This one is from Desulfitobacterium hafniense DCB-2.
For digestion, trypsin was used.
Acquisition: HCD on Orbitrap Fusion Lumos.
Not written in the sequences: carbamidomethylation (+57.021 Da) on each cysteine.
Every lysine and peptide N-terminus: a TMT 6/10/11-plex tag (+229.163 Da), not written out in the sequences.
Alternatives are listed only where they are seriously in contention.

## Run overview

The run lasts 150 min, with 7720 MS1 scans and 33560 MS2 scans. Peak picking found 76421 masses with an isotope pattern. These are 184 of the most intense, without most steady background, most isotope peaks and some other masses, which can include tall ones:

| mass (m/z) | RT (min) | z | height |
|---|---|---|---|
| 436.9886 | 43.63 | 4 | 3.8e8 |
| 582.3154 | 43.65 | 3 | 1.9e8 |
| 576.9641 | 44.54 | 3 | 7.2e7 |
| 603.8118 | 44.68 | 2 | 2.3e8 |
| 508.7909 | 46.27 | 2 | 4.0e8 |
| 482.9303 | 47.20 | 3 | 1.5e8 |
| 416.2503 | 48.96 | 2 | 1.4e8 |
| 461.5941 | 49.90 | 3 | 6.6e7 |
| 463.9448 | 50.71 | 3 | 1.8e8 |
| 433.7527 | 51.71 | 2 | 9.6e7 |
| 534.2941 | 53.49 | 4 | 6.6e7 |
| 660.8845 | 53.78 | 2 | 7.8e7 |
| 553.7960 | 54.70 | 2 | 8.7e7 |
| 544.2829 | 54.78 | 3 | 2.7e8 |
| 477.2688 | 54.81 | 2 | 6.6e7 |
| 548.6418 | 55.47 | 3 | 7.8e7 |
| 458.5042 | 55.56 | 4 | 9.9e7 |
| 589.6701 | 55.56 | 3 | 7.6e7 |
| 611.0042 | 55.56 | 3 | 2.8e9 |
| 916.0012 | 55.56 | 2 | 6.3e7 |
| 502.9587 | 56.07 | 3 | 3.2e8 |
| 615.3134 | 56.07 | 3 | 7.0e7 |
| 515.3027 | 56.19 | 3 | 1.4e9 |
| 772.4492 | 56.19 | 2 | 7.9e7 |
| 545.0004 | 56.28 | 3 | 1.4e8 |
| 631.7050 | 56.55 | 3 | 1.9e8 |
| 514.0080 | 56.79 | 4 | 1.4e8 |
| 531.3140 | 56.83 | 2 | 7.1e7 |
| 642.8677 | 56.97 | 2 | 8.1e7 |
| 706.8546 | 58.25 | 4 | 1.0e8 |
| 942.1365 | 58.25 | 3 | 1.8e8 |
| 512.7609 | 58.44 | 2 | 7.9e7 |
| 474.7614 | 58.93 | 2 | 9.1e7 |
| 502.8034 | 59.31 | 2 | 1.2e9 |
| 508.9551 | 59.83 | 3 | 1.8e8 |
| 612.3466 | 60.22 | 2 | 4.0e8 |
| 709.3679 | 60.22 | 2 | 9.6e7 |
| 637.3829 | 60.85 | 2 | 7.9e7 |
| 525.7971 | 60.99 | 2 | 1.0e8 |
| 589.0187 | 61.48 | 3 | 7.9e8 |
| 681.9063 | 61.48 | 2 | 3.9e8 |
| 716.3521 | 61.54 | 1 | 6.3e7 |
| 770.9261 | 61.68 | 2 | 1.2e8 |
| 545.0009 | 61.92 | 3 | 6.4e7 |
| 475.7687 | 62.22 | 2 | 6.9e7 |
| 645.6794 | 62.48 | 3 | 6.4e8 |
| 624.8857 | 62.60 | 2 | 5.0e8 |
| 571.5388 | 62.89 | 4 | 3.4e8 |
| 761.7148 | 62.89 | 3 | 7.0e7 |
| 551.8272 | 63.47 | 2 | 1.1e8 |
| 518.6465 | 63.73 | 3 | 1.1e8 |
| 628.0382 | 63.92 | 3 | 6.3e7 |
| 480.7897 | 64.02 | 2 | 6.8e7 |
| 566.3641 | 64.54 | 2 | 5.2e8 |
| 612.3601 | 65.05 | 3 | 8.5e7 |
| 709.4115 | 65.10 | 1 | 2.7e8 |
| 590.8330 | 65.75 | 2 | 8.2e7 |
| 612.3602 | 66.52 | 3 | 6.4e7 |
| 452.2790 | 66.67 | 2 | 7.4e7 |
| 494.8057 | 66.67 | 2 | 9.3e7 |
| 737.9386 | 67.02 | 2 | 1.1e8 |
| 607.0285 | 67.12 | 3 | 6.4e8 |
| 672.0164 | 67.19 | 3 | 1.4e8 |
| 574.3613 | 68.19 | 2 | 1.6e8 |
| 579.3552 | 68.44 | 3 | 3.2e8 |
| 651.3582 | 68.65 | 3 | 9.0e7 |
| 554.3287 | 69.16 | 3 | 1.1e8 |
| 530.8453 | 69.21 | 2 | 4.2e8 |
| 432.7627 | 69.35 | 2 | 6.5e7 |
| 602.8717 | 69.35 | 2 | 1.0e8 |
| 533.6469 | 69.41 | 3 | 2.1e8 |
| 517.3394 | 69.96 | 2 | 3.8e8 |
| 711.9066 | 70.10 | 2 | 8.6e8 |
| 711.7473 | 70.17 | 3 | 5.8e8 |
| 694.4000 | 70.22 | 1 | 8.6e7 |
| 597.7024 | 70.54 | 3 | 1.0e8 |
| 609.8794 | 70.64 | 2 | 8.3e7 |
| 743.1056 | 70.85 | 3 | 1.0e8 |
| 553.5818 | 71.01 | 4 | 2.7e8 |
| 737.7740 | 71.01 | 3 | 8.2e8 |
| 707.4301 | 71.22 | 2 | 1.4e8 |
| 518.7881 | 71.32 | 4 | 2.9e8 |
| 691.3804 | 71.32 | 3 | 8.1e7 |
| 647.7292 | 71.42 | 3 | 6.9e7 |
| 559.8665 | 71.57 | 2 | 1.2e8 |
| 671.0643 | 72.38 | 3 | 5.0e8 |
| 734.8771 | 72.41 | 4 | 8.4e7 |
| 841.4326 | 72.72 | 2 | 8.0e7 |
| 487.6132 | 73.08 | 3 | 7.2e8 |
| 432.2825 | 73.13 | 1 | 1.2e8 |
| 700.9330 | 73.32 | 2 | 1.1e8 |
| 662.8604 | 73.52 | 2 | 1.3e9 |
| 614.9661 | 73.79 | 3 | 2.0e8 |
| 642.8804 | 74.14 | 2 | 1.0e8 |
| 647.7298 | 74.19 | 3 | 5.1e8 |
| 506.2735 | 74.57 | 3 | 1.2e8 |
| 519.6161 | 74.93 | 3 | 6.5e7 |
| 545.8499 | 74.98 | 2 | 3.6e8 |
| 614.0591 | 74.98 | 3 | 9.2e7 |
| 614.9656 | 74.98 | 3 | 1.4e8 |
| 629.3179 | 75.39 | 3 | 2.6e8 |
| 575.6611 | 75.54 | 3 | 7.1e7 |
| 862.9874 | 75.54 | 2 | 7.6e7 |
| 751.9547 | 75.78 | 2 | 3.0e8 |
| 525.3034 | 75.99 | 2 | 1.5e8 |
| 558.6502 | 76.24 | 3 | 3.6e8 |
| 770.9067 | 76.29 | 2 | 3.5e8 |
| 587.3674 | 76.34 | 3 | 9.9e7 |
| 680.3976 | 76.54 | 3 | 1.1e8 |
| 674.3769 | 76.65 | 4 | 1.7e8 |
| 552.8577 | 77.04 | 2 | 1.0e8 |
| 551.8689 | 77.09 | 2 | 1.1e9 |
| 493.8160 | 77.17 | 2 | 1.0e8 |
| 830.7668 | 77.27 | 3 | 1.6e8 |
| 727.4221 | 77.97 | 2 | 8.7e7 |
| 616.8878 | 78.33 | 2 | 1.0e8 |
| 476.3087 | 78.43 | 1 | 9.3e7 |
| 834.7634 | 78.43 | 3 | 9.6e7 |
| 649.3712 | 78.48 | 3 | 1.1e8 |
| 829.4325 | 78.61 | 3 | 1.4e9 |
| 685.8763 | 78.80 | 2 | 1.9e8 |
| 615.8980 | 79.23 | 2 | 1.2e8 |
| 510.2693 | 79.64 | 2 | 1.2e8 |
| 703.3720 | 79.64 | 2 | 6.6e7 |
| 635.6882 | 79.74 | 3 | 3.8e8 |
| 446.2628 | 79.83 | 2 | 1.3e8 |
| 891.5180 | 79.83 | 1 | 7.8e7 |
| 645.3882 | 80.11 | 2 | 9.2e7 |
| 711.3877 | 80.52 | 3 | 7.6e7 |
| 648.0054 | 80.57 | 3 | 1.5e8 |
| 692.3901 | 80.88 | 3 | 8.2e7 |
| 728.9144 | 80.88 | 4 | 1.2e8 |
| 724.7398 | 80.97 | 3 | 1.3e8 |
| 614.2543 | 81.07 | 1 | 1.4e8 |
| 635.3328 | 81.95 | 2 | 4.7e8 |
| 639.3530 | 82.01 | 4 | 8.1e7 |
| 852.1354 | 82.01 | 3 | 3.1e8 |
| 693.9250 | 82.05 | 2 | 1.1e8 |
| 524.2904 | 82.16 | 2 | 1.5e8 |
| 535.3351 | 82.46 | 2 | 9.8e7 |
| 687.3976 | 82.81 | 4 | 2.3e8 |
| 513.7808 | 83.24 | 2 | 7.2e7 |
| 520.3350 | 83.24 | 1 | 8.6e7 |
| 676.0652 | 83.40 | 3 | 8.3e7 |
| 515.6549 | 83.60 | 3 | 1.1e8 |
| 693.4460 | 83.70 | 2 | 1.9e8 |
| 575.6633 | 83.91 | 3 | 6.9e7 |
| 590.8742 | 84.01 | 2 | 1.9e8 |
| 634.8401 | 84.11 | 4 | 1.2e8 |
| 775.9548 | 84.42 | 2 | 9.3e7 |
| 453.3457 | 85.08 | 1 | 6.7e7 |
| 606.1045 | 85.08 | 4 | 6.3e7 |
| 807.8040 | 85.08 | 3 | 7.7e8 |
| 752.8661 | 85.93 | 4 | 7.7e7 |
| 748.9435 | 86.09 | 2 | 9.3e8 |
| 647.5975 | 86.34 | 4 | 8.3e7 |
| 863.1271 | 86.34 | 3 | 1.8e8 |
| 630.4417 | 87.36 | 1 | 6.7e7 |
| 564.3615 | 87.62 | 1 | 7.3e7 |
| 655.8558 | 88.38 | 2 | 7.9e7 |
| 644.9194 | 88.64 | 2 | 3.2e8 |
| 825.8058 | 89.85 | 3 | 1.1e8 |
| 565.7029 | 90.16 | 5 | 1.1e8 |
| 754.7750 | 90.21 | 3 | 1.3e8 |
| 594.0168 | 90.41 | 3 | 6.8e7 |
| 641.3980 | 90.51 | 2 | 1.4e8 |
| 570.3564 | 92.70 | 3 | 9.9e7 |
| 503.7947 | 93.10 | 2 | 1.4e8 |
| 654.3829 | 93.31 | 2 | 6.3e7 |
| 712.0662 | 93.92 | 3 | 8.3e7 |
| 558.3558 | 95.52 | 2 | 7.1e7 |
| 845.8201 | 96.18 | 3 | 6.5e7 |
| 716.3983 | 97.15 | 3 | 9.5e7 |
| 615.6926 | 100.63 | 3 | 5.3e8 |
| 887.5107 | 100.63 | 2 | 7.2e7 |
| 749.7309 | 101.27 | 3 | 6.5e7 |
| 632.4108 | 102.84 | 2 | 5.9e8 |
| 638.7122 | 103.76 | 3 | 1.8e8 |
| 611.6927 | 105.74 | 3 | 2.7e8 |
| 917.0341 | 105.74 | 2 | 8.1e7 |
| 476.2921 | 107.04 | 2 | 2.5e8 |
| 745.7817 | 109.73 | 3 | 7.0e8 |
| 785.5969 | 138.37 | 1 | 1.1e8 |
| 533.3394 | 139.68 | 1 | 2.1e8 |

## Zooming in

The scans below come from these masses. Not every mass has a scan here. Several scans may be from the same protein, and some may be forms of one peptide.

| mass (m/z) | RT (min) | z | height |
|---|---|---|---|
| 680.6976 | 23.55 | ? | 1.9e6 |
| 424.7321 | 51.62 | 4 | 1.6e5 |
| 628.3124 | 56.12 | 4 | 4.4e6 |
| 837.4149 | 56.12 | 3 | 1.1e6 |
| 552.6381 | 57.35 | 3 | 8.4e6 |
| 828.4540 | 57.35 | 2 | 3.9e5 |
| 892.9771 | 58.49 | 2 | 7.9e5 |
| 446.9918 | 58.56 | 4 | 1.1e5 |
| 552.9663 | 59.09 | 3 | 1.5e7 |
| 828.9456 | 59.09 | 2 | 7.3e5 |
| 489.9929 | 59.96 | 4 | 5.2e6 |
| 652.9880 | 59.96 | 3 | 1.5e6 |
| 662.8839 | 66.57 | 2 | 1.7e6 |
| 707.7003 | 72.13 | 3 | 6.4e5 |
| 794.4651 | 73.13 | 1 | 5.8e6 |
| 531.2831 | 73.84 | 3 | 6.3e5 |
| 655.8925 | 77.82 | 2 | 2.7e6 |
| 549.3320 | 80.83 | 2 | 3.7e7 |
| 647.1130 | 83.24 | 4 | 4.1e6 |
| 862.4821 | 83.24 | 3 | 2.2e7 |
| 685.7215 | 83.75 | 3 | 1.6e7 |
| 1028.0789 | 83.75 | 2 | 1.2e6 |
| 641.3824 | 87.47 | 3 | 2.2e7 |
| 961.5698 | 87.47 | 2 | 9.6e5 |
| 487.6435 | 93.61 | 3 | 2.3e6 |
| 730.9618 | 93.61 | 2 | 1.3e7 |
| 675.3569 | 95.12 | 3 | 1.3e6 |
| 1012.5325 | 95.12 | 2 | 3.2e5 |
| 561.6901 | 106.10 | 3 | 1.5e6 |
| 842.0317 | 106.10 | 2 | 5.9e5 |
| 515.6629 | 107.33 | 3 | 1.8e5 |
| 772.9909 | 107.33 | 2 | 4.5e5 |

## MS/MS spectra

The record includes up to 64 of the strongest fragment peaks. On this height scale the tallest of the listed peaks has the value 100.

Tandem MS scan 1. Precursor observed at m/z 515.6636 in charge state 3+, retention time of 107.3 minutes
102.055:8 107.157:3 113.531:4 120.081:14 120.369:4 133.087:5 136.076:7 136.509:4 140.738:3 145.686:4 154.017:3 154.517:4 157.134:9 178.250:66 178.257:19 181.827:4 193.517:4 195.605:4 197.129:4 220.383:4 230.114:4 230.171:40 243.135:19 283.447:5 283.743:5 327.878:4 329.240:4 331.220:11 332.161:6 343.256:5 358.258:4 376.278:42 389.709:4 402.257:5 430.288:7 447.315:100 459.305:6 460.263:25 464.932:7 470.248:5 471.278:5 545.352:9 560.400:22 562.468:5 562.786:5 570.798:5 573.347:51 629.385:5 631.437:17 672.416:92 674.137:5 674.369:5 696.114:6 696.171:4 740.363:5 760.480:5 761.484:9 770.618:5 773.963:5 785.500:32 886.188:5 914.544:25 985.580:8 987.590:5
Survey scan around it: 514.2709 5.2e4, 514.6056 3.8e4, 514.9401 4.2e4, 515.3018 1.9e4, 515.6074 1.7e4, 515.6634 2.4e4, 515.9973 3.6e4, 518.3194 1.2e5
What each peak is: 102.06 [E immonium]; 230.17 [intact tag]; 243.14 [int(EL)]; 331.22 [b1]; 376.28 [y1]; 430.29 [y2-NH3]; 447.32 [y2]; 460.26 [b2]; 545.35 [a3]; 560.40 [y3]; 573.35 [b3]; 631.44 [y4]; 672.42 [b4]; 760.48 [y5]; 785.50 [b5]; 914.54 [b6]; 985.58 [b7]
Shortlist:
#1 TELVLEAIAK (confident, 99%)

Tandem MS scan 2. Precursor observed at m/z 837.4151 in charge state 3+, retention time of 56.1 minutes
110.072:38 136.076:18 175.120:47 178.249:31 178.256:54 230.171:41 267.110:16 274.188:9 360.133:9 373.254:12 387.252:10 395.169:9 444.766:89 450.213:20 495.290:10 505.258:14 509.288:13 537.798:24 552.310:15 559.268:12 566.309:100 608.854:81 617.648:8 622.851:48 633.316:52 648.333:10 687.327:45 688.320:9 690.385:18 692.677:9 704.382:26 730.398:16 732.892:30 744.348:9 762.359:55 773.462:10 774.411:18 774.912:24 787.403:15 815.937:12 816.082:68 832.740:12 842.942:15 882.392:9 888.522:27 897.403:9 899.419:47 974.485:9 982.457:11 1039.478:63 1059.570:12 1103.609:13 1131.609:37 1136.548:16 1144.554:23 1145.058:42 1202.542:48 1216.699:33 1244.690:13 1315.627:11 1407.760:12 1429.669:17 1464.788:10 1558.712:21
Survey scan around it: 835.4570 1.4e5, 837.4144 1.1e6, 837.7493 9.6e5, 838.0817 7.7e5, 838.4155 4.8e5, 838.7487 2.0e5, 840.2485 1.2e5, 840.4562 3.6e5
What each peak is: 110.07 [H immonium]; 136.08 [Y immonium]; 175.12 [y1]; 230.17 [intact tag]; 267.11 [int(HE)]; 274.19 [y2]; 360.13 [int(QCA)]; 387.25 [b3^2]; 395.17 [int(HEQ)]; 444.77 [b4^2]; 450.21 [y7^2]; 505.26 [y4]; 509.29 [b5^2]; 537.80 [b6^2]; 566.31 [b7^2]; 622.85 [b8^2]; 633.32 [y5]; 704.38 [b9^2]; 732.89 [b10^2]; 744.35 [y6-H2O]; 762.36 [y6]; 816.08 [precursor-CH4SO^3]; 882.39 [y7-NH3]; 888.52 [b4]; 899.42 [y7]; 982.46 [y8-CH4SO]; 1039.48 [y9-CH4SO]; 1103.61 [a7]; 1131.61 [b7]; 1202.54 [y10-CH4SO]; 1216.70 [a8]; 1244.69 [b8]; 1315.63 [y11-CH4SO]; 1407.76 [b9]; 1429.67 [y13-CH4SO]; 1464.79 [b10]; 1558.71 [y14-CH4SO]
Shortlist:
#1 GKEDEGGIYGM(ox)HEQCAVR (confident, 99%)

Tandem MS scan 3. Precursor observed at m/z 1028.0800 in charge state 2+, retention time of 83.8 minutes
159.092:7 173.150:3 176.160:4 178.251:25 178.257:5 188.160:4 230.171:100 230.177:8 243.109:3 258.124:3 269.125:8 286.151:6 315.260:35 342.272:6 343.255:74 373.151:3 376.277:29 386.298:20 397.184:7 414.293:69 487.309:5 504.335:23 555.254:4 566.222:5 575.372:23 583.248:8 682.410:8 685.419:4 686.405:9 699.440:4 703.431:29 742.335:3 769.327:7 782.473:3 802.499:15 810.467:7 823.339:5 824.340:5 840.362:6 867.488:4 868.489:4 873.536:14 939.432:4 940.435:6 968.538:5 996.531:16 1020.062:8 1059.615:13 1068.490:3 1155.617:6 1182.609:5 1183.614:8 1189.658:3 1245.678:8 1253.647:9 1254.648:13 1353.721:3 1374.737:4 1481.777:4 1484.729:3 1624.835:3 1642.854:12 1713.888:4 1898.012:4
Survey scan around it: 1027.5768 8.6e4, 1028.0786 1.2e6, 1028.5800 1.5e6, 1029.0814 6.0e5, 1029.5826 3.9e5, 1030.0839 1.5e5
What each peak is: 159.09 [W immonium]; 230.17 [intact tag]; 243.11 [int(NQ)]; 258.12 [int(WA)]; 269.13 [int(PGN)]; 315.26 [a1]; 343.26 [b1]; 373.15 [int(GEW)]; 376.28 [y1]; 386.30 [a2]; 397.18 [int(PGNQ)]; 414.29 [b2]; 487.31 [y2-NH3]; 504.34 [y2]; 575.37 [y3]; 583.25 [int(PGNQGE)]; 682.41 [b5]; 685.42 [y4-H2O]; 686.41 [y4-NH3]; 703.43 [y4]; 782.47 [a6]; 802.50 [y5]; 810.47 [b6]; 867.49 [b7]; 868.49 [b7 13C]; 873.54 [y6]; 968.54 [a8]; 996.53 [b8]; 1059.62 [y7]; 1182.61 [b9]; 1245.68 [y9]; 1253.65 [b10]; 1254.65 [b10 13C]; 1624.84 [y13-NH3]
Shortlist:
#1 LAPGNQGEWAVQAQK (confident, 99%)

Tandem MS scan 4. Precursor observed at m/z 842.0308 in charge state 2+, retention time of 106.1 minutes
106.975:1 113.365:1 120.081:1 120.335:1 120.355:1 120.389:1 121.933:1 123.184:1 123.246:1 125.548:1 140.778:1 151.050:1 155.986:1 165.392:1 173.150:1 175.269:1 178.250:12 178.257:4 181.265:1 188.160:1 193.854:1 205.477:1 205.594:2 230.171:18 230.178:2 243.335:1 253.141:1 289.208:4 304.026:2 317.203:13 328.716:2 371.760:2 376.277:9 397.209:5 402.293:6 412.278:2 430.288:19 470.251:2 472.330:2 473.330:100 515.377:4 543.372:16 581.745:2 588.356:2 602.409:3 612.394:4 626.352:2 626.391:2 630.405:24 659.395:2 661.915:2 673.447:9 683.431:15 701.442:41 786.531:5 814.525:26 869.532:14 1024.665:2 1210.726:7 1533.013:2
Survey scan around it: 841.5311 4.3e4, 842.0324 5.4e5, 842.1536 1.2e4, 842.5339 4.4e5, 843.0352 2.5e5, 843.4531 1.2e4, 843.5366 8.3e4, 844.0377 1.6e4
What each peak is: 230.17 [intact tag]; 289.21 [a1]; 317.20 [b1]; 376.28 [y1]; 397.21 [int(PIAD)]; 402.29 [a2]; 412.28 [b2-H2O]; 430.29 [b2]; 473.33 [y2]; 515.38 [a3]; 543.37 [b3]; 588.36 [y3]; 602.41 [a4]; 612.39 [b4-H2O]; 630.41 [b4]; 659.40 [y4]; 673.45 [a5]; 683.43 [b5-H2O]; 701.44 [b5]; 786.53 [a6]; 814.53 [b6]; 869.53 [y6]; 1024.67 [b8]; 1210.73 [b10]
Shortlist:
#1 SLISAIPIADPK (confident, 99%)

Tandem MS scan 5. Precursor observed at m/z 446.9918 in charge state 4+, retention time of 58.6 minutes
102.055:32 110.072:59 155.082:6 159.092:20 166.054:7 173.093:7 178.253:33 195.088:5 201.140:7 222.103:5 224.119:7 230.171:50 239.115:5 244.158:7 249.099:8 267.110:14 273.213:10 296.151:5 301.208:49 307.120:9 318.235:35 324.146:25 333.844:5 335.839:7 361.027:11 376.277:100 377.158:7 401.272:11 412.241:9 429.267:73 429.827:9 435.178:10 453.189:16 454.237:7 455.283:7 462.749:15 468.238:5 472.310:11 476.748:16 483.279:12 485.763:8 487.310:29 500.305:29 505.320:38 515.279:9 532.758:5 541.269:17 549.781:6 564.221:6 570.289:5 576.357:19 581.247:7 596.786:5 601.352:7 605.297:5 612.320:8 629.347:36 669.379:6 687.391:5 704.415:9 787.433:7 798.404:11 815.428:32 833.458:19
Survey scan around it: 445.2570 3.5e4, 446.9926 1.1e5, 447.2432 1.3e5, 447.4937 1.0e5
What each peak is: 102.06 [E immonium]; 110.07 [H immonium]; 159.09 [W immonium]; 230.17 [intact tag]; 239.12 [int(HE-CO)]; 249.10 [int(HE-H2O)]; 267.11 [int(HE)]; 273.21 [a1]; 296.15 [int(WH-CO)]; 301.21 [b1]; 324.15 [int(WH)]; 376.28 [y1]; 401.27 [a2]; 412.24 [b2-NH3]; 429.27 [b2]; 435.18 [int(EWH-H2O)]; 453.19 [int(EWH)]; 468.24 [b6-NH3^2]; 472.31 [a3]; 476.75 [b6^2]; 483.28 [b3-NH3]; 485.76 [y6^2]; 487.31 [y2-H2O]; 500.31 [b3]; 505.32 [y2]; 532.76 [b7-NH3^2]; 541.27 [b7^2]; 570.29 [y7-NH3^2]; 576.36 [y3]; 581.25 [int(WHEQ)]; 596.79 [b8-NH3^2]; 601.35 [a4]; 605.30 [b8^2]; 612.32 [b4-NH3]; 629.35 [b4]; 687.39 [y4-NH3]; 704.42 [y4]; 787.43 [a5]; 798.40 [b5-NH3]; 815.43 [b5]; 833.46 [y5]
Shortlist:
#1 AQAEWHEQAQ(deam)K (confident, 99%)

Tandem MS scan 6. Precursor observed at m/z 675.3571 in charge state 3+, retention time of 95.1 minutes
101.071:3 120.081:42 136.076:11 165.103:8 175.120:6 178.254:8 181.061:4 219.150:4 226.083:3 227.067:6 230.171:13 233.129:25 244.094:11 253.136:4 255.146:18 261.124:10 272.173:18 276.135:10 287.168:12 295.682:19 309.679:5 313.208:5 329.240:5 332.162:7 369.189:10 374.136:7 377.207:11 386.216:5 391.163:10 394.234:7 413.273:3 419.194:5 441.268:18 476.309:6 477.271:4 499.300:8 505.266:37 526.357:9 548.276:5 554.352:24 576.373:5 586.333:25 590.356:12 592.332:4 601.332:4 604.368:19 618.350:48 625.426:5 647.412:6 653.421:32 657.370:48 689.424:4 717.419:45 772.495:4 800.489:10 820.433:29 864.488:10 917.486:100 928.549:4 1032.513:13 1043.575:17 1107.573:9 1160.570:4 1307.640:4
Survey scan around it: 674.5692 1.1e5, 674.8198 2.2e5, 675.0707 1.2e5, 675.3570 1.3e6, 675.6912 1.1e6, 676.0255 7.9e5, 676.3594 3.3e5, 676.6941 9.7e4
What each peak is: 101.07 [Q immonium]; 120.08 [F immonium]; 136.08 [Y immonium]; 175.12 [y1]; 230.17 [intact tag]; 233.13 [int(PY-CO)]; 244.09 [int(QD)]; 255.15 [y2-NH3]; 261.12 [int(PY)]; 272.17 [y2]; 276.14 [int(FQ)]; 332.16 [int(PYA)]; 369.19 [y3-NH3]; 377.21 [b1]; 386.22 [y3]; 391.16 [int(FQD)]; 419.19 [int(PYAS)]; 441.27 [b2-CH4SO]; 477.27 [a2]; 499.30 [y4]; 505.27 [b2]; 554.35 [b3-CH4SO]; 586.33 [y5]; 590.36 [a3]; 618.35 [b3]; 653.42 [b4-CH4SO]; 657.37 [y6]; 689.42 [a4]; 717.42 [b4]; 800.49 [b5-CH4SO]; 820.43 [y7]; 864.49 [b5]; 917.49 [y8]; 928.55 [b6-CH4SO]; 1032.51 [y9]; 1043.58 [b7-CH4SO]; 1107.57 [b7]; 1160.57 [y10]; 1307.64 [y11]
Shortlist:
#1 M(ox)QIVFQDPYASLNPR (confident, 99%)

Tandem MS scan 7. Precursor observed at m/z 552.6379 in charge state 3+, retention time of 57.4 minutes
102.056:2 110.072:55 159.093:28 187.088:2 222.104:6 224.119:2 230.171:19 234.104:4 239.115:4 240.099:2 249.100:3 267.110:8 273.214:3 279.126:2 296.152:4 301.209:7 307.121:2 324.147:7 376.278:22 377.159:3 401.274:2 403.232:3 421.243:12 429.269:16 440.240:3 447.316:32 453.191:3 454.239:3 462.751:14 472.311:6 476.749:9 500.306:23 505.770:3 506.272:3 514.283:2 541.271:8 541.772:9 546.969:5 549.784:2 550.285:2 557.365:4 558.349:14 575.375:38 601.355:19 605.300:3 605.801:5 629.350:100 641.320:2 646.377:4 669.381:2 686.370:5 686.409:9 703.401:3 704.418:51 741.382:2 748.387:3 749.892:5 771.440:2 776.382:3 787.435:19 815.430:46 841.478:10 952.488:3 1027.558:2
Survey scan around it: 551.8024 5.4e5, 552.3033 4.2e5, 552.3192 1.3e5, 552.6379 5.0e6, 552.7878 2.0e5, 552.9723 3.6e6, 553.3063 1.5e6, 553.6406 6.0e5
What each peak is: 102.06 [E immonium]; 110.07 [H immonium]; 159.09 [W immonium]; 230.17 [intact tag]; 239.12 [int(HE-CO)]; 249.10 [int(HE-H2O)]; 267.11 [int(HE)]; 273.21 [a1]; 296.15 [int(WH-CO)]; 301.21 [b1]; 324.15 [int(WH)]; 376.28 [y1]; 401.27 [a2]; 421.24 [y5^2]; 429.27 [b2]; 447.32 [y2]; 453.19 [int(EWH)]; 472.31 [a3]; 476.75 [b6^2]; 500.31 [b3]; 505.77 [y6-NH3^2]; 506.27 [y6-NH3^2 13C]; 514.28 [y6^2]; 541.27 [b7^2]; 541.77 [b7^2 13C]; 546.97 [precursor-NH3^3]; 557.37 [y3-H2O]; 558.35 [y3-NH3]; 575.38 [y3]; 601.36 [a4]; 605.30 [b8^2]; 629.35 [b4]; 686.41 [y4-H2O]; 704.42 [y4]; 787.44 [a5]; 815.43 [b5]; 841.48 [y5]; 952.49 [b6]; 1027.56 [y6]
Shortlist:
#1 AQAEWHEQAK (confident, 99%)

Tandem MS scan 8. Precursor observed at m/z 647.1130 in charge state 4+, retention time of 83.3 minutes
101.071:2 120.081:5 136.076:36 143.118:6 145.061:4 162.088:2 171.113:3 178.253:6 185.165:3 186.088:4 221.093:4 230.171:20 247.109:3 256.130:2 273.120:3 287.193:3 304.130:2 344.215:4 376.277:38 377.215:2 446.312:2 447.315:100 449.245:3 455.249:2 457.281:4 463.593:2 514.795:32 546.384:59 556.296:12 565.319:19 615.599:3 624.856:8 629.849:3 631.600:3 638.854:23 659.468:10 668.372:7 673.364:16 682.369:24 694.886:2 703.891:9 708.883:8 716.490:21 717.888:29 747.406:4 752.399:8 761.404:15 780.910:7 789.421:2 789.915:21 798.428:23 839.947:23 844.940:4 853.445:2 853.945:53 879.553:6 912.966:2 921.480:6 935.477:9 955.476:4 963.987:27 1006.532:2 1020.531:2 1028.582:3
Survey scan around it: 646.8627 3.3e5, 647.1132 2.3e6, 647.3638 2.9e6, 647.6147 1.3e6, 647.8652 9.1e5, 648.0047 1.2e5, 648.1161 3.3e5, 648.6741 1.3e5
What each peak is: 101.07 [Q immonium]; 120.08 [F immonium]; 136.08 [Y immonium]; 143.12 [int(GL-CO)]; 145.06 [int(SG)]; 171.11 [int(GL)]; 186.09 [int(GQ)]; 221.09 [int(YG)]; 230.17 [intact tag]; 273.12 [int(SGQ)]; 287.19 [b1]; 344.22 [b2]; 376.28 [y1]; 447.32 [y2]; 457.28 [b5^2]; 514.80 [b6^2]; 546.38 [y3]; 556.30 [b4]; 565.32 [b7^2]; 629.85 [b8-H2O^2]; 638.85 [b8^2]; 659.47 [y4]; 673.36 [b9-H2O^2]; 682.37 [b9^2]; 708.88 [b10-H2O^2]; 716.49 [y5]; 717.89 [b10^2]; 752.40 [b11-H2O^2]; 761.40 [b11^2]; 780.91 [b12-H2O^2]; 789.92 [b12^2]; 844.94 [b13-H2O^2]; 853.95 [b13^2]; 879.55 [y6]; 935.48 [b14^2]; 955.48 [b15-NH3^2]; 963.99 [b15^2]; 1020.53 [b16^2]; 1028.58 [b6]
Shortlist:
#1 GGPDKDTFSASGQYGLVAK (confident, 99%)

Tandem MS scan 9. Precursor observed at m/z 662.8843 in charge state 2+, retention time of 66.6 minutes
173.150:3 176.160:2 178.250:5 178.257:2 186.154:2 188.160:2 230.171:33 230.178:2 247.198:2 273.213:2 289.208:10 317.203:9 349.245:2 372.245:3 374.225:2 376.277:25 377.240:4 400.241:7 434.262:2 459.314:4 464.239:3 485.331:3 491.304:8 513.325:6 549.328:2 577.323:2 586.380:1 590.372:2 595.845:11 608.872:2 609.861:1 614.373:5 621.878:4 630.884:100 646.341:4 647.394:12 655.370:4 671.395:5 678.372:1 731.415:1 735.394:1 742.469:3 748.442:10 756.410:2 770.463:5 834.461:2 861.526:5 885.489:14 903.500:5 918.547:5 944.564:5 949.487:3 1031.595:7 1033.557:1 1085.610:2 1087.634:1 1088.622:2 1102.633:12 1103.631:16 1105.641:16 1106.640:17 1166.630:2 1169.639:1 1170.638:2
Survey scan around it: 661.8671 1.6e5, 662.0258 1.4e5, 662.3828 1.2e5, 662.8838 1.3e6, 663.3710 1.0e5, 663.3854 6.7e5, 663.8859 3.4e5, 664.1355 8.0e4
What each peak is: 230.17 [intact tag]; 289.21 [a1]; 317.20 [b1]; 376.28 [y1]; 400.24 [b2-CH4SO]; 464.24 [b2]; 491.30 [y2]; 513.33 [b3-CH4SO]; 549.33 [a3]; 577.32 [b3]; 590.37 [y3]; 614.37 [b4-CH4SO]; 630.88 [precursor-CH4SO^2]; 647.39 [y4]; 671.40 [b5-CH4SO]; 678.37 [b4]; 731.42 [y5-NH3]; 735.39 [b5]; 748.44 [y5]; 770.46 [b6-CH4SO]; 834.46 [b6]; 861.53 [y6]; 885.49 [b7-CH4SO]; 944.56 [y7-CH4SO]; 949.49 [b7]
Shortlist:
#1 SM(ox)LTGVDK (confident, 99%)

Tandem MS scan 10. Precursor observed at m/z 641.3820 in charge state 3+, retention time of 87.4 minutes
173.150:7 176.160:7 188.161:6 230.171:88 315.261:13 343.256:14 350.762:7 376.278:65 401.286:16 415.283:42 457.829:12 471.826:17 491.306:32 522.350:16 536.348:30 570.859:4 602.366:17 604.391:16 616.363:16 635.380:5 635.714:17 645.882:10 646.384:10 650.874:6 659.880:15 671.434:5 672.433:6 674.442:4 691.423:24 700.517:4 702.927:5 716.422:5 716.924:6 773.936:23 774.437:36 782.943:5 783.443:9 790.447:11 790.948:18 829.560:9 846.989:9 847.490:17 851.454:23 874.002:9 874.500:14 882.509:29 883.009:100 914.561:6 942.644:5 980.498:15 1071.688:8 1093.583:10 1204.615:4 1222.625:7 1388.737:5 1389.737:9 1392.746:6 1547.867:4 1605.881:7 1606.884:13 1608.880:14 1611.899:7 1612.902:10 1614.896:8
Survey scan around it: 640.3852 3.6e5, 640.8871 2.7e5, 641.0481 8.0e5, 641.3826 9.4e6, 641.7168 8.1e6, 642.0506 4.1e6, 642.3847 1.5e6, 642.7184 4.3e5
What each peak is: 230.17 [intact tag]; 315.26 [a1]; 343.26 [b1]; 350.76 [b2^2]; 376.28 [y1]; 415.28 [b3^2]; 471.83 [b4^2]; 491.31 [y2]; 536.35 [b5^2]; 604.39 [y3]; 616.36 [b6^2]; 635.38 [precursor-H2O^3]; 635.71 [precursor-NH3^3]; 650.87 [b7-H2O^2]; 659.88 [b7^2]; 691.42 [y4]; 700.52 [b2]; 716.42 [b8^2]; 716.92 [b8^2 13C]; 773.94 [b9^2]; 774.44 [b9^2 13C]; 790.45 [y9^2]; 790.95 [y9^2 13C]; 829.56 [b3]; 851.45 [y5]; 942.64 [b4]; 980.50 [y6]; 1071.69 [b5]; 1093.58 [y7]; 1204.62 [y8-H2O]; 1222.63 [y8]
Shortlist:
#1 IKELECSLDK (confident, 99%)

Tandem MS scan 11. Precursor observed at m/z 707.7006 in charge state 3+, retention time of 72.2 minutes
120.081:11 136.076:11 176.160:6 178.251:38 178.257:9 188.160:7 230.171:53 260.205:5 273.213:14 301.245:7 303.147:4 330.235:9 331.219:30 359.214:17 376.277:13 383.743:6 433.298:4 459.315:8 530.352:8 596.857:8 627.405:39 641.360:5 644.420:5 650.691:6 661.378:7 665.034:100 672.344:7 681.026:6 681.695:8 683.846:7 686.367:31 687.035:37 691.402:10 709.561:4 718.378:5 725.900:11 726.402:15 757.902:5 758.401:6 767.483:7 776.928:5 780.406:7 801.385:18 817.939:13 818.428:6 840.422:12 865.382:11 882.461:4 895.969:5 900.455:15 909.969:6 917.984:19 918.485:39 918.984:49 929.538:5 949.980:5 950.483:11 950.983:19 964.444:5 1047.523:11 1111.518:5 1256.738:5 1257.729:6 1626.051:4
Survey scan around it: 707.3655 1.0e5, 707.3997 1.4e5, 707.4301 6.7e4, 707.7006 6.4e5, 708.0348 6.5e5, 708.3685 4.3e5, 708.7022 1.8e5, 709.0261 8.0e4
What each peak is: 120.08 [F immonium]; 136.08 [Y immonium]; 230.17 [intact tag]; 331.22 [a1]; 359.21 [b1]; 376.28 [y1]; 459.32 [y2-CH4SO]; 530.35 [y3-CH4SO]; 627.41 [y4-CH4SO]; 672.34 [b4-CH4SO]; 686.37 [precursor-CH4SO^3]; 691.40 [y4]; 725.90 [y10-CH4SO^2]; 726.40 [y10-CH4SO^2 13C]; 757.90 [y10^2]; 758.40 [y10^2 13C]; 801.39 [b5-CH4SO]; 865.38 [b5]; 900.46 [b6-CH4SO]; 964.44 [b6]; 1047.52 [b7-CH4SO]; 1111.52 [b7]
Shortlist:
#1 EM(ox)TEEVFYRPAM(ox)K (leaning, 75%)

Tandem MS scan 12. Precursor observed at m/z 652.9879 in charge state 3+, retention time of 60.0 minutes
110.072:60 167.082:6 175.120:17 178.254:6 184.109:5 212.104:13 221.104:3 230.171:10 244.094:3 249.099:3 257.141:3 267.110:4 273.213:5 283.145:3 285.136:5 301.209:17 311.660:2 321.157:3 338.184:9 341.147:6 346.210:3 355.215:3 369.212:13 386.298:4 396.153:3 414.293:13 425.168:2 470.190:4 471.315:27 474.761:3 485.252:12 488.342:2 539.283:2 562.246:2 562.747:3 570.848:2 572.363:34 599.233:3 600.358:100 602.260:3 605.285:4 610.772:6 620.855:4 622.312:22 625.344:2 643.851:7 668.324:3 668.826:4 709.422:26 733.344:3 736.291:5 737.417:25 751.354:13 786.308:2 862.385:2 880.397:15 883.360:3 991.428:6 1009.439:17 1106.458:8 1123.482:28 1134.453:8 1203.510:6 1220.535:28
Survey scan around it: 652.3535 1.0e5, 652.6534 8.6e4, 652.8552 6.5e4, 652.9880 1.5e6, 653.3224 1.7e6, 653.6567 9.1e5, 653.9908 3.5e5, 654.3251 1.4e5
What each peak is: 110.07 [H immonium]; 175.12 [y1]; 184.11 [int(PN-CO)]; 212.10 [int(PN)]; 230.17 [intact tag]; 244.09 [int(NE)]; 249.10 [int(EH-H2O)]; 257.14 [int(HF-CO)]; 267.11 [int(EH)]; 273.21 [a1]; 285.14 [int(HF)]; 301.21 [b1]; 311.66 [y4^2]; 321.16 [y2-NH3]; 338.18 [y2]; 341.15 [int(PNE)]; 369.21 [b5^2]; 386.30 [a2]; 396.15 [int(EEH)]; 414.29 [b2]; 470.19 [int(PNEE)]; 471.32 [b3]; 474.76 [b7^2]; 485.25 [y3]; 539.28 [b8^2]; 562.25 [y8^2]; 562.75 [y8^2 13C]; 572.36 [a4]; 599.23 [int(PNEEE)]; 600.36 [b4]; 602.26 [y9-NH3^2]; 605.29 [y4-NH3]; 610.77 [y9^2]; 622.31 [y4]; 668.32 [b10^2]; 668.83 [b10^2 13C]; 709.42 [a5]; 733.34 [y5-H2O]; 736.29 [int(PNEEEH)]; 737.42 [b5]; 751.35 [y5]; 862.39 [y6-H2O]; 880.40 [y6]; 991.43 [y7-H2O]; 1009.44 [y7]; 1106.46 [y8-NH3]; 1123.48 [y8]; 1203.51 [y9-NH3]; 1220.54 [y9]
Shortlist:
#1 ALGEHPNEEEHFYR (confident, 99%)

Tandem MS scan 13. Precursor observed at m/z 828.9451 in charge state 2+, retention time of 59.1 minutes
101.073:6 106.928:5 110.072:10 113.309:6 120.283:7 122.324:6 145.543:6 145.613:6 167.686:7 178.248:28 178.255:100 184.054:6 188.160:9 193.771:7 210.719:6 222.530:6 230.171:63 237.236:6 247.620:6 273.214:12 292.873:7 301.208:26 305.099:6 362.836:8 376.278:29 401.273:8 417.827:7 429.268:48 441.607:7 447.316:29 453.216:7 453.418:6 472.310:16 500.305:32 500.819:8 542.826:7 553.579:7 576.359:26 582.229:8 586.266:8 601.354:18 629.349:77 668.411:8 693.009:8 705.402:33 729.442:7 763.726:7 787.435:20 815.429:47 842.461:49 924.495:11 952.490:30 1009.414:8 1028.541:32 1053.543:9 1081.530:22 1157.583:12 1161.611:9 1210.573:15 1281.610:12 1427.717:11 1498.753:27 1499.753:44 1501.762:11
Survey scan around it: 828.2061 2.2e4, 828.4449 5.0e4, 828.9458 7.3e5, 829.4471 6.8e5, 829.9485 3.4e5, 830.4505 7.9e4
Against scan 7, this peptide measures about 0.98 Da heavier. The peaks in common include scan 7's b1, b2, b3, b4, b5, b6, y1 and y2. Shifted by that mass: scan 7's y3 to 576.36, y4 to 705.40, y5 to 842.46, y6 to 1028.54.
What each peak is: 110.07 [H immonium]; 230.17 [intact tag]; 273.21 [a1]; 301.21 [b1]; 376.28 [y1]; 401.27 [a2]; 429.27 [b2]; 447.32 [y2]; 472.31 [a3]; 500.31 [b3]; 576.36 [y3]; 582.23 [int(EWHE)]; 601.35 [a4]; 629.35 [b4]; 705.40 [y4]; 787.44 [a5]; 815.43 [b5]; 842.46 [y5]; 924.50 [a6]; 952.49 [b6]; 1028.54 [y6]; 1053.54 [a7]; 1081.53 [b7]; 1157.58 [y7]; 1210.57 [b8]; 1281.61 [b9]
Shortlist:
#1 AQAEWHEQ(deam)AK (confident, 99%)

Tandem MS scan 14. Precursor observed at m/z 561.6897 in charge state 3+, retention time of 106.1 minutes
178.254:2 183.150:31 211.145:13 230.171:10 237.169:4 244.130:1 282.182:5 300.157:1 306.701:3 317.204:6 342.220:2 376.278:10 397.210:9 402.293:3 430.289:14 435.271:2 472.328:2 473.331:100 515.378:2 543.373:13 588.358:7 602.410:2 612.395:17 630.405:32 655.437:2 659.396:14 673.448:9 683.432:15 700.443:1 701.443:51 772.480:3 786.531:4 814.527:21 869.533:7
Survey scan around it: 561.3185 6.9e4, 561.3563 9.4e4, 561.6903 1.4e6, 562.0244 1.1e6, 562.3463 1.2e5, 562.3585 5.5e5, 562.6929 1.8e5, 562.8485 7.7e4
The same neutral mass as scan 4, at another charge and at about the same time. Shared peaks include that scan's b4, b5, b6, y1, y2, y3, y4 and y6.
What each peak is: 183.15 [int(IP-CO)]; 211.15 [int(IP)]; 230.17 [intact tag]; 237.17 [y2^2]; 282.18 [int(AIP)]; 300.16 [int(IAD)]; 317.20 [b1]; 376.28 [y1]; 397.21 [int(PIAD)]; 402.29 [a2]; 430.29 [b2]; 435.27 [y6^2]; 473.33 [y2]; 515.38 [a3]; 543.37 [b3]; 588.36 [y3]; 602.41 [a4]; 612.40 [b4-H2O]; 630.41 [b4]; 659.40 [y4]; 673.45 [a5]; 683.43 [b5-H2O]; 701.44 [b5]; 772.48 [y5]; 786.53 [a6]; 814.53 [b6]; 869.53 [y6]
Shortlist:
#1 SLISAIPIADPK (confident, 99%)

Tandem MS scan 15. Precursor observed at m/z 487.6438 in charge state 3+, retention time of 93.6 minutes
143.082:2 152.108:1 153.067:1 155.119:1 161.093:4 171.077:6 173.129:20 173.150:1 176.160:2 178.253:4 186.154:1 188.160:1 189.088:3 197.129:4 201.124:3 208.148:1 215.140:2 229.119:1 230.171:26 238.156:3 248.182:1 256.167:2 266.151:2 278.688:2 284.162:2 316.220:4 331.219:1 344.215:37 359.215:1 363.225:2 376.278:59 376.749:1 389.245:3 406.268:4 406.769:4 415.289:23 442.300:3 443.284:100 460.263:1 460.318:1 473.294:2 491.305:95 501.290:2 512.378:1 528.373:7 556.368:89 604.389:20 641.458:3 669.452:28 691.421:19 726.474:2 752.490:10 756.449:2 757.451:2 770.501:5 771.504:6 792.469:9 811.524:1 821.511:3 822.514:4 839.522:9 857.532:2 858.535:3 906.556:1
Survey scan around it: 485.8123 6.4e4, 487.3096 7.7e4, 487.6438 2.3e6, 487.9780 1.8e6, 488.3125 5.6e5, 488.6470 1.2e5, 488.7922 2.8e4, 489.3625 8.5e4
What each peak is: 161.09 [int(TS-CO)]; 171.08 [int(TS-H2O)]; 173.13 [int(SI-CO)]; 189.09 [int(TS)]; 197.13 [int(LT-H2O)]; 201.12 [int(SI)]; 215.14 [int(LT)]; 229.12 [int(ID)]; 230.17 [intact tag]; 316.22 [a1]; 344.22 [b1]; 376.28 [y1]; 415.29 [a2]; 443.28 [b2]; 473.29 [y2-H2O]; 491.31 [y2]; 528.37 [a3]; 556.37 [b3]; 604.39 [y3]; 641.46 [a4]; 669.45 [b4]; 691.42 [y4]; 752.49 [b5-H2O]; 770.50 [b5]; 792.47 [y5]; 839.52 [b6-H2O]; 857.53 [b6]; 858.54 [b6 13C]
Shortlist:
#1 NVLLTSIDK (confident, 99%)

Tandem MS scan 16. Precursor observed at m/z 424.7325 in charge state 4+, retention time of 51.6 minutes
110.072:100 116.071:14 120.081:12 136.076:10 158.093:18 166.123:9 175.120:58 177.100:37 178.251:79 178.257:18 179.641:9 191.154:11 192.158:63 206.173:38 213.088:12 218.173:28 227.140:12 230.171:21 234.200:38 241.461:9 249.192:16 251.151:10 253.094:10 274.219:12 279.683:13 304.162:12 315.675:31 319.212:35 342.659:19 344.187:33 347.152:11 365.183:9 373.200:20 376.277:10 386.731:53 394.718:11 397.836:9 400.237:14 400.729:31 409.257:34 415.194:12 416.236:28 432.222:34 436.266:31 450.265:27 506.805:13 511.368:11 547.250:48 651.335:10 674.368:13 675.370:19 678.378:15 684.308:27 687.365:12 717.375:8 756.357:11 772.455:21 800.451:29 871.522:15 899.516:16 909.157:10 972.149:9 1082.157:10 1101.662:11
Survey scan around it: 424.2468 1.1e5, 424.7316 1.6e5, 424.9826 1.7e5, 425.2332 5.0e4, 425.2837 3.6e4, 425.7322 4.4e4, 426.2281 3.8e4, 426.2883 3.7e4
What each peak is: 110.07 [H immonium]; 158.09 [y1-NH3]; 175.12 [y1]; 230.17 [intact tag]; 304.16 [y2]; 315.68 [b3^2]; 342.66 [y5^2]; 344.19 [b4^2]; 400.73 [b5^2]; 415.19 [y3-NH3]; 432.22 [y3]; 450.27 [b6^2]; 506.81 [b7^2]; 547.25 [y4]; 684.31 [y5]; 687.37 [b4]; 772.46 [a5]; 800.45 [b5]; 871.52 [a6]; 899.52 [b6]
Shortlist:
#1 REDGIVIHDQER (confident, 99%)

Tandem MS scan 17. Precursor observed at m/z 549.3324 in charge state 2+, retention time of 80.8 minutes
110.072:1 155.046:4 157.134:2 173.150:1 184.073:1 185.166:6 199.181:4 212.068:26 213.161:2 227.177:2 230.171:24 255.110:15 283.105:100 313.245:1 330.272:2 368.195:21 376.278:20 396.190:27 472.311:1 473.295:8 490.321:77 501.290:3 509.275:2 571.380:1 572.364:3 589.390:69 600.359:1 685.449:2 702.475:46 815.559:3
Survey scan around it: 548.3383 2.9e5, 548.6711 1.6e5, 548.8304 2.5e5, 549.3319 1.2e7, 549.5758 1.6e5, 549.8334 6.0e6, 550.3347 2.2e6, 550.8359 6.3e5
What each peak is: none
Shortlist: no peptide assigned

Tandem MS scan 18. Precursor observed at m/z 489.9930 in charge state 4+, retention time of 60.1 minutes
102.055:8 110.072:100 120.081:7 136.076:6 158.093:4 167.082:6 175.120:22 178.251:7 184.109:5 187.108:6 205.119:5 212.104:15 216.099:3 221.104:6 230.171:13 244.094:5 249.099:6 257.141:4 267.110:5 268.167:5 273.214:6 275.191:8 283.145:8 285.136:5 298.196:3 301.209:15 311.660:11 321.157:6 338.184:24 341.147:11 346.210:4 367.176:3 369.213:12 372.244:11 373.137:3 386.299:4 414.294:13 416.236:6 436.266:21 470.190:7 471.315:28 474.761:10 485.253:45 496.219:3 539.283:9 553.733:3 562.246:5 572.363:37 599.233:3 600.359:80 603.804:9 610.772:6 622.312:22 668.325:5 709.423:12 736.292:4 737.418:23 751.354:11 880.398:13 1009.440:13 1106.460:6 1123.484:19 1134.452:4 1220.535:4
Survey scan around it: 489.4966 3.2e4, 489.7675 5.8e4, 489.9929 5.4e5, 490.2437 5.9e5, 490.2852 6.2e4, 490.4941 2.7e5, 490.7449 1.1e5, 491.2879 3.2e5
The same neutral mass as scan 12, in a different charge state and at about the same time. Shared peaks include scan 12's y4^2, y5, y6, y7, y8, y8^2, y9 and y9^2.
What each peak is: 102.06 [E immonium]; 110.07 [H immonium]; 120.08 [F immonium]; 136.08 [Y immonium]; 158.09 [y1-NH3]; 175.12 [y1]; 184.11 [int(PN-CO)]; 212.10 [int(PN)]; 216.10 [int(NE-CO)]; 230.17 [intact tag]; 244.09 [int(NE)]; 249.10 [int(EH-H2O)]; 257.14 [int(HF-CO)]; 267.11 [int(EH)]; 273.21 [a1]; 285.14 [int(HF)]; 301.21 [b1]; 311.66 [y4^2]; 321.16 [y2-NH3]; 338.18 [y2]; 341.15 [int(PNE)]; 367.18 [y5-H2O^2]; 369.21 [b5^2]; 373.14 [int(NEE)]; 386.30 [a2]; 414.29 [b2]; 470.19 [int(PNEE)]; 471.32 [b3]; 474.76 [b7^2]; 485.25 [y3]; 496.22 [y11^3]; 539.28 [b8^2]; 553.73 [y8-NH3^2]; 562.25 [y8^2]; 572.36 [a4]; 599.23 [int(PNEEE)]; 600.36 [b4]; 603.80 [b9^2]; 610.77 [y9^2]; 622.31 [y4]; 668.33 [b10^2]; 709.42 [a5]; 736.29 [int(PNEEEH)]; 737.42 [b5]; 751.35 [y5]; 880.40 [y6]; 1009.44 [y7]; 1106.46 [y8-NH3]; 1123.48 [y8]; 1220.54 [y9]
Shortlist:
#1 ALGEHPNEEEHFYR (confident, 99%)

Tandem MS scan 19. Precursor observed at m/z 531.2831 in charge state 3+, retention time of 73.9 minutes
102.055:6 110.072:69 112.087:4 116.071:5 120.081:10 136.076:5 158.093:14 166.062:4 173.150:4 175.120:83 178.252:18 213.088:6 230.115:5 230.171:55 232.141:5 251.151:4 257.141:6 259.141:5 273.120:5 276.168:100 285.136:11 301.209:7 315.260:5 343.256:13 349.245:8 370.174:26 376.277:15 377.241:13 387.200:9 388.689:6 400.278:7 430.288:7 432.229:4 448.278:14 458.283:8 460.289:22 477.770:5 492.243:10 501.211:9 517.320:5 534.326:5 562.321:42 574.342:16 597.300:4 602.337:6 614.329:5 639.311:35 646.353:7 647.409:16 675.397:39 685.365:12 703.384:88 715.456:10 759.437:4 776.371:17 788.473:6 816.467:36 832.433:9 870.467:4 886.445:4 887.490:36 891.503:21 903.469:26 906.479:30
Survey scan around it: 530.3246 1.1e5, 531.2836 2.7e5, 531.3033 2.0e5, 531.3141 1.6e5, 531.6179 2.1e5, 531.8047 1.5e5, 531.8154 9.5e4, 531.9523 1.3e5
What each peak is: 102.06 [E immonium]; 110.07 [H immonium]; 112.09 [R-NH3 immonium]; 120.08 [F immonium]; 158.09 [y1-NH3]; 175.12 [y1]; 230.17 [intact tag]; 251.15 [int(IH)]; 257.14 [int(HF-CO)]; 259.14 [y2-NH3]; 276.17 [y2]; 285.14 [int(HF)]; 315.26 [a1]; 343.26 [b1]; 388.69 [y6^2]; 430.29 [b2]; 492.24 [y4]; 501.21 [int(HFTD)]; 517.32 [b3]; 574.34 [b4]; 639.31 [y5]; 703.38 [b5]; 776.37 [y6]; 788.47 [a6]; 816.47 [b6]
Shortlist:
#1 LSSGEIHFTDTR (confident, 99%)

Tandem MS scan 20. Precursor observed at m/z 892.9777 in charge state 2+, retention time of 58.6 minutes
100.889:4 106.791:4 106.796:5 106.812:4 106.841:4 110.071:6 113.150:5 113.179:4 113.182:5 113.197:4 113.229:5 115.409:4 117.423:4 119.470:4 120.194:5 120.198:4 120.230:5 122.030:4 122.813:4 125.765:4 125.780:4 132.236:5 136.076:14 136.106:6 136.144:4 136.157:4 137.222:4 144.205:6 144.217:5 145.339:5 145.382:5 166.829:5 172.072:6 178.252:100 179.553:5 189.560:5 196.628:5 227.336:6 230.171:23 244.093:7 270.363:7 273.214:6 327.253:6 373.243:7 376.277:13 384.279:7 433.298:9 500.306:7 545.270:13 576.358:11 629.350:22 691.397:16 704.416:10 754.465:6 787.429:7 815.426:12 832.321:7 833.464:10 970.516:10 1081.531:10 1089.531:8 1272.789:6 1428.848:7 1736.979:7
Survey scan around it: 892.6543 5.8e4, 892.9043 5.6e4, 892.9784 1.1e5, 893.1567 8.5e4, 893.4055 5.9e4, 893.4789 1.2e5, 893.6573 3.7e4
Same neutral mass as scan 5, in a different charge state and at about the same time. The peaks in common include scan 5's b3, b4, b5, y1, y3, y4 and y5.
What each peak is: 110.07 [H immonium]; 230.17 [intact tag]; 273.21 [a1]; 376.28 [y1]; 500.31 [b3]; 576.36 [y3]; 629.35 [b4]; 704.42 [y4]; 787.43 [a5]; 815.43 [b5]; 833.46 [y5]; 970.52 [y6]; 1081.53 [b7]
Shortlist:
#1 AQAEWHEQAQ(deam)K (confident, 98%)

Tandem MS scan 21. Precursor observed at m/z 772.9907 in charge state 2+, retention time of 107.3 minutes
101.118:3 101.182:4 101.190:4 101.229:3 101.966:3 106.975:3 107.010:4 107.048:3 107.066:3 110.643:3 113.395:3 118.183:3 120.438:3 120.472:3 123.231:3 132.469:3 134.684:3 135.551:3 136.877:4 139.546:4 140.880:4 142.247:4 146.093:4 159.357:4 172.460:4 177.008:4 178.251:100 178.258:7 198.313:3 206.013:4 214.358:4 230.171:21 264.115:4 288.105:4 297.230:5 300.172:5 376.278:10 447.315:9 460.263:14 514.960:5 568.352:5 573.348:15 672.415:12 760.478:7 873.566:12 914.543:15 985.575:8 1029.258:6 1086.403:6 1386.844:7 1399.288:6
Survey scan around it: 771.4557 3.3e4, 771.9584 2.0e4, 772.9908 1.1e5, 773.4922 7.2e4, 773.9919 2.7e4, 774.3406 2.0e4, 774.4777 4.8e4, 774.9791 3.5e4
The same neutral mass as scan 1, at another charge and at about the same time. Recurring here: scan 1's b2, b3, b4, b6, b7, y1, y2 and y5.
What each peak is: 230.17 [intact tag]; 376.28 [y1]; 447.32 [y2]; 460.26 [b2]; 573.35 [b3]; 672.42 [b4]; 760.48 [y5]; 873.57 [y6]; 914.54 [b6]; 985.58 [b7]
Shortlist:
#1 TELVLEAIAK (confident, 99%)

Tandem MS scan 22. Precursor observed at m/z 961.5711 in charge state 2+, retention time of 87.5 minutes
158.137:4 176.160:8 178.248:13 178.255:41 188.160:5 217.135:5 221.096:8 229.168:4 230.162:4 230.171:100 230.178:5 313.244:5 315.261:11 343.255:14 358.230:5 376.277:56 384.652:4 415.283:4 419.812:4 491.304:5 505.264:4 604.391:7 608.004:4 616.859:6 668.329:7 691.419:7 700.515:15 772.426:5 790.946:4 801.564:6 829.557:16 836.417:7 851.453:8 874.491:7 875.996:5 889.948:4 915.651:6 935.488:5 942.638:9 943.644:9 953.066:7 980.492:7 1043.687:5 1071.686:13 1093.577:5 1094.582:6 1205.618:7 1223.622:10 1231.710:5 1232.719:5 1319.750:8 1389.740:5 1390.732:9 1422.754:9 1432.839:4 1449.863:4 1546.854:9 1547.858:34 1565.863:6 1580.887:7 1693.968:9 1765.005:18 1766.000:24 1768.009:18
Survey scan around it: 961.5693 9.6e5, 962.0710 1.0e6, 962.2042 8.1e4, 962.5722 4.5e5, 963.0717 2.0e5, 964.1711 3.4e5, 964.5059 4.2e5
The same neutral mass as scan 10, at another charge and at about the same time. The peaks in common include that scan's b5, y1, y2, y3, y4, y5, y6 and y7.
What each peak is: 230.17 [intact tag]; 315.26 [a1]; 343.26 [b1]; 376.28 [y1]; 491.30 [y2]; 604.39 [y3]; 691.42 [y4]; 700.52 [b2]; 801.56 [a3]; 829.56 [b3]; 851.45 [y5]; 942.64 [b4]; 943.64 [b4 13C]; 980.49 [y6]; 1043.69 [a5]; 1071.69 [b5]; 1093.58 [y7]; 1094.58 [y7 13C]; 1231.71 [b6]; 1232.72 [b6 13C]; 1546.85 [b9]
Shortlist:
#1 IKELECSLDK (confident, 99%)

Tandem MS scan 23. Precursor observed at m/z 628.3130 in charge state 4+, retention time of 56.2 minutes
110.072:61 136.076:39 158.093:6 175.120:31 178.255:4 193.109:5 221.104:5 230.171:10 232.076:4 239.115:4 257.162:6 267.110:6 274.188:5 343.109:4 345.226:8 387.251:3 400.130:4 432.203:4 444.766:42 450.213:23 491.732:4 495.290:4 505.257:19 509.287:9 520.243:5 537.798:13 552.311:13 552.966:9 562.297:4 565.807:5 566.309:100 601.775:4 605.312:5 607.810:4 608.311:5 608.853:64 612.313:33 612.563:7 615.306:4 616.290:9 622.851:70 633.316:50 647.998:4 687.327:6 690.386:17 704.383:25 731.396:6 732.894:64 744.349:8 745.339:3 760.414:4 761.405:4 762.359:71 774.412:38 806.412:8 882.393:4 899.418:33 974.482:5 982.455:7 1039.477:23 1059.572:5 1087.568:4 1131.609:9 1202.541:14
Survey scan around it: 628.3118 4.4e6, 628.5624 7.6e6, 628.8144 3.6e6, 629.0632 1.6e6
Same neutral mass as scan 2, in a different charge state and at about the same time. Recurring here: scan 2's b10^2, y1, y2, y4, y5, y6, y7 and y7^2.
What each peak is: 110.07 [H immonium]; 136.08 [Y immonium]; 158.09 [y1-NH3]; 175.12 [y1]; 230.17 [intact tag]; 232.08 [int(CA)]; 239.12 [int(HE-CO)]; 257.16 [y2-NH3]; 267.11 [int(HE)]; 274.19 [y2]; 345.23 [y3]; 387.25 [b3^2]; 444.77 [b4^2]; 450.21 [y7^2]; 505.26 [y4]; 509.29 [b5^2]; 537.80 [b6^2]; 566.31 [b7^2]; 612.31 [precursor-CH4SO^4]; 612.56 [precursor-CH4SO^4 13C]; 616.29 [y5-NH3]; 622.85 [b8^2]; 633.32 [y5]; 704.38 [b9^2]; 732.89 [b10^2]; 744.35 [y6-H2O]; 745.34 [y6-NH3]; 762.36 [y6]; 806.41 [b11^2]; 882.39 [y7-NH3]; 899.42 [y7]; 982.46 [y8-CH4SO]; 1039.48 [y9-CH4SO]; 1131.61 [b7]; 1202.54 [y10-CH4SO]
Shortlist:
#1 GKEDEGGIYGM(ox)HEQCAVR (confident, 99%)

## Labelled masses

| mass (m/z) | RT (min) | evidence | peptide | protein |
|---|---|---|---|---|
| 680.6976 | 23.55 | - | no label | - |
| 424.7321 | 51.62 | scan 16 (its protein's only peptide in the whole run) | REDGIVIHDQER | 4Fe-4S ferredoxin iron-sulfur binding domain protein (B8FUW9) (rests on one peptide) |
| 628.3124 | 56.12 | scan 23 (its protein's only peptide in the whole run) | GKEDEGGIYGM(ox)HEQCAVR | Uncharacterized protein (B8G070) (rests on one peptide) |
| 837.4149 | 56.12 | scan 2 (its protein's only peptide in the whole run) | GKEDEGGIYGM(ox)HEQCAVR | Uncharacterized protein (B8G070) (rests on one peptide) |
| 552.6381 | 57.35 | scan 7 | AQAEWHEQAK | Major membrane immunogen, membrane-anchored lipoprotein (B8FP30) |
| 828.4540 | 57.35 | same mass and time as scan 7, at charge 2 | AQAEWHEQAK | Major membrane immunogen, membrane-anchored lipoprotein (B8FP30) |
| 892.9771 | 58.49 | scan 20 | AQAEWHEQAQ(deam)K | Major membrane immunogen, membrane-anchored lipoprotein (B8FP30) |
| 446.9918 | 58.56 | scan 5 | AQAEWHEQAQ(deam)K | Major membrane immunogen, membrane-anchored lipoprotein (B8FP30) |
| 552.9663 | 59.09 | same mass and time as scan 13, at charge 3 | AQAEWHEQ(deam)AK | Major membrane immunogen, membrane-anchored lipoprotein (B8FP30) |
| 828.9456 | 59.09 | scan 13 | AQAEWHEQ(deam)AK | Major membrane immunogen, membrane-anchored lipoprotein (B8FP30) |
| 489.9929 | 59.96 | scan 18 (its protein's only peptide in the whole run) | ALGEHPNEEEHFYR | Site-specific DNA-methyltransferase (adenine-specific) (B8FZG4) (rests on one peptide) |
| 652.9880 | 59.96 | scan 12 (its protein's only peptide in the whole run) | ALGEHPNEEEHFYR | Site-specific DNA-methyltransferase (adenine-specific) (B8FZG4) (rests on one peptide) |
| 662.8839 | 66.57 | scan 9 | SM(ox)LTGVDK | nuoB |
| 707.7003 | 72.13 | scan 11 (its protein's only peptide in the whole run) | EM(ox)TEEVFYRPAM(ox)K (uncertain) | NADH dehydrogenase (Quinone) (B8FUM3), if the peptide is right (rests on one peptide) |
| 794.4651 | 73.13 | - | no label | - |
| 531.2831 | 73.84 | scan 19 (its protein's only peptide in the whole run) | LSSGEIHFTDTR | mutM (rests on one peptide) |
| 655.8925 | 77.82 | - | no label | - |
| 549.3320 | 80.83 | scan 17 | no label | - |
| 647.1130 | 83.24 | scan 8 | GGPDKDTFSASGQYGLVAK | Major membrane immunogen, membrane-anchored lipoprotein (B8FP30) |
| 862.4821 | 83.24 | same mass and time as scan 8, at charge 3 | GGPDKDTFSASGQYGLVAK | Major membrane immunogen, membrane-anchored lipoprotein (B8FP30) |
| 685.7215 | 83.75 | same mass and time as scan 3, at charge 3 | LAPGNQGEWAVQAQK | Major membrane immunogen, membrane-anchored lipoprotein (B8FP30) |
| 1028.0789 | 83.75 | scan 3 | LAPGNQGEWAVQAQK | Major membrane immunogen, membrane-anchored lipoprotein (B8FP30) |
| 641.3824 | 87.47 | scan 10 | IKELECSLDK | FAD-dependent pyridine nucleotide-disulphide oxidoreductase (B8FX28) |
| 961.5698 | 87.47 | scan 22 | IKELECSLDK | FAD-dependent pyridine nucleotide-disulphide oxidoreductase (B8FX28) |
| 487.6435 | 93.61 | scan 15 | NVLLTSIDK | nuoB |
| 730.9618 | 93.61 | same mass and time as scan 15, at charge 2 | NVLLTSIDK | nuoB |
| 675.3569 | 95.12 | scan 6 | M(ox)QIVFQDPYASLNPR | Oligopeptide/dipeptide ABC transporter, ATPase subunit (B8FZX9) |
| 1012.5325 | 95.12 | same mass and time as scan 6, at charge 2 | M(ox)QIVFQDPYASLNPR | Oligopeptide/dipeptide ABC transporter, ATPase subunit (B8FZX9) |
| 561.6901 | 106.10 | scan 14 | SLISAIPIADPK | Oligopeptide/dipeptide ABC transporter, ATPase subunit (B8FZX9) |
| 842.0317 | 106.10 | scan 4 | SLISAIPIADPK | Oligopeptide/dipeptide ABC transporter, ATPase subunit (B8FZX9) |
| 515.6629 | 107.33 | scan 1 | TELVLEAIAK | tig1 |
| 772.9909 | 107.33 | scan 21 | TELVLEAIAK | tig1 |

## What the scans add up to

- Scans 3, 5, 7, 8, 13 and 20: 4 peptides of Major membrane immunogen, membrane-anchored lipoprotein (Dhaf_1503, B8FP30). These scans cover residues 84-102, 105-115, 232-241 and 353-367 of its 415 residues.
- Scans 4, 6 and 14: 2 peptides of Oligopeptide/dipeptide ABC transporter, ATPase subunit (Dhaf_3017, B8FZX9). These scans cover residues 93-107 and 253-264 of its 326 residues.
- Scans 9 and 15: 2 peptides of NADH-quinone oxidoreductase subunit B (nuoB, B8FRK6). These scans cover residues 19-27 and 124-131 of its 173 residues.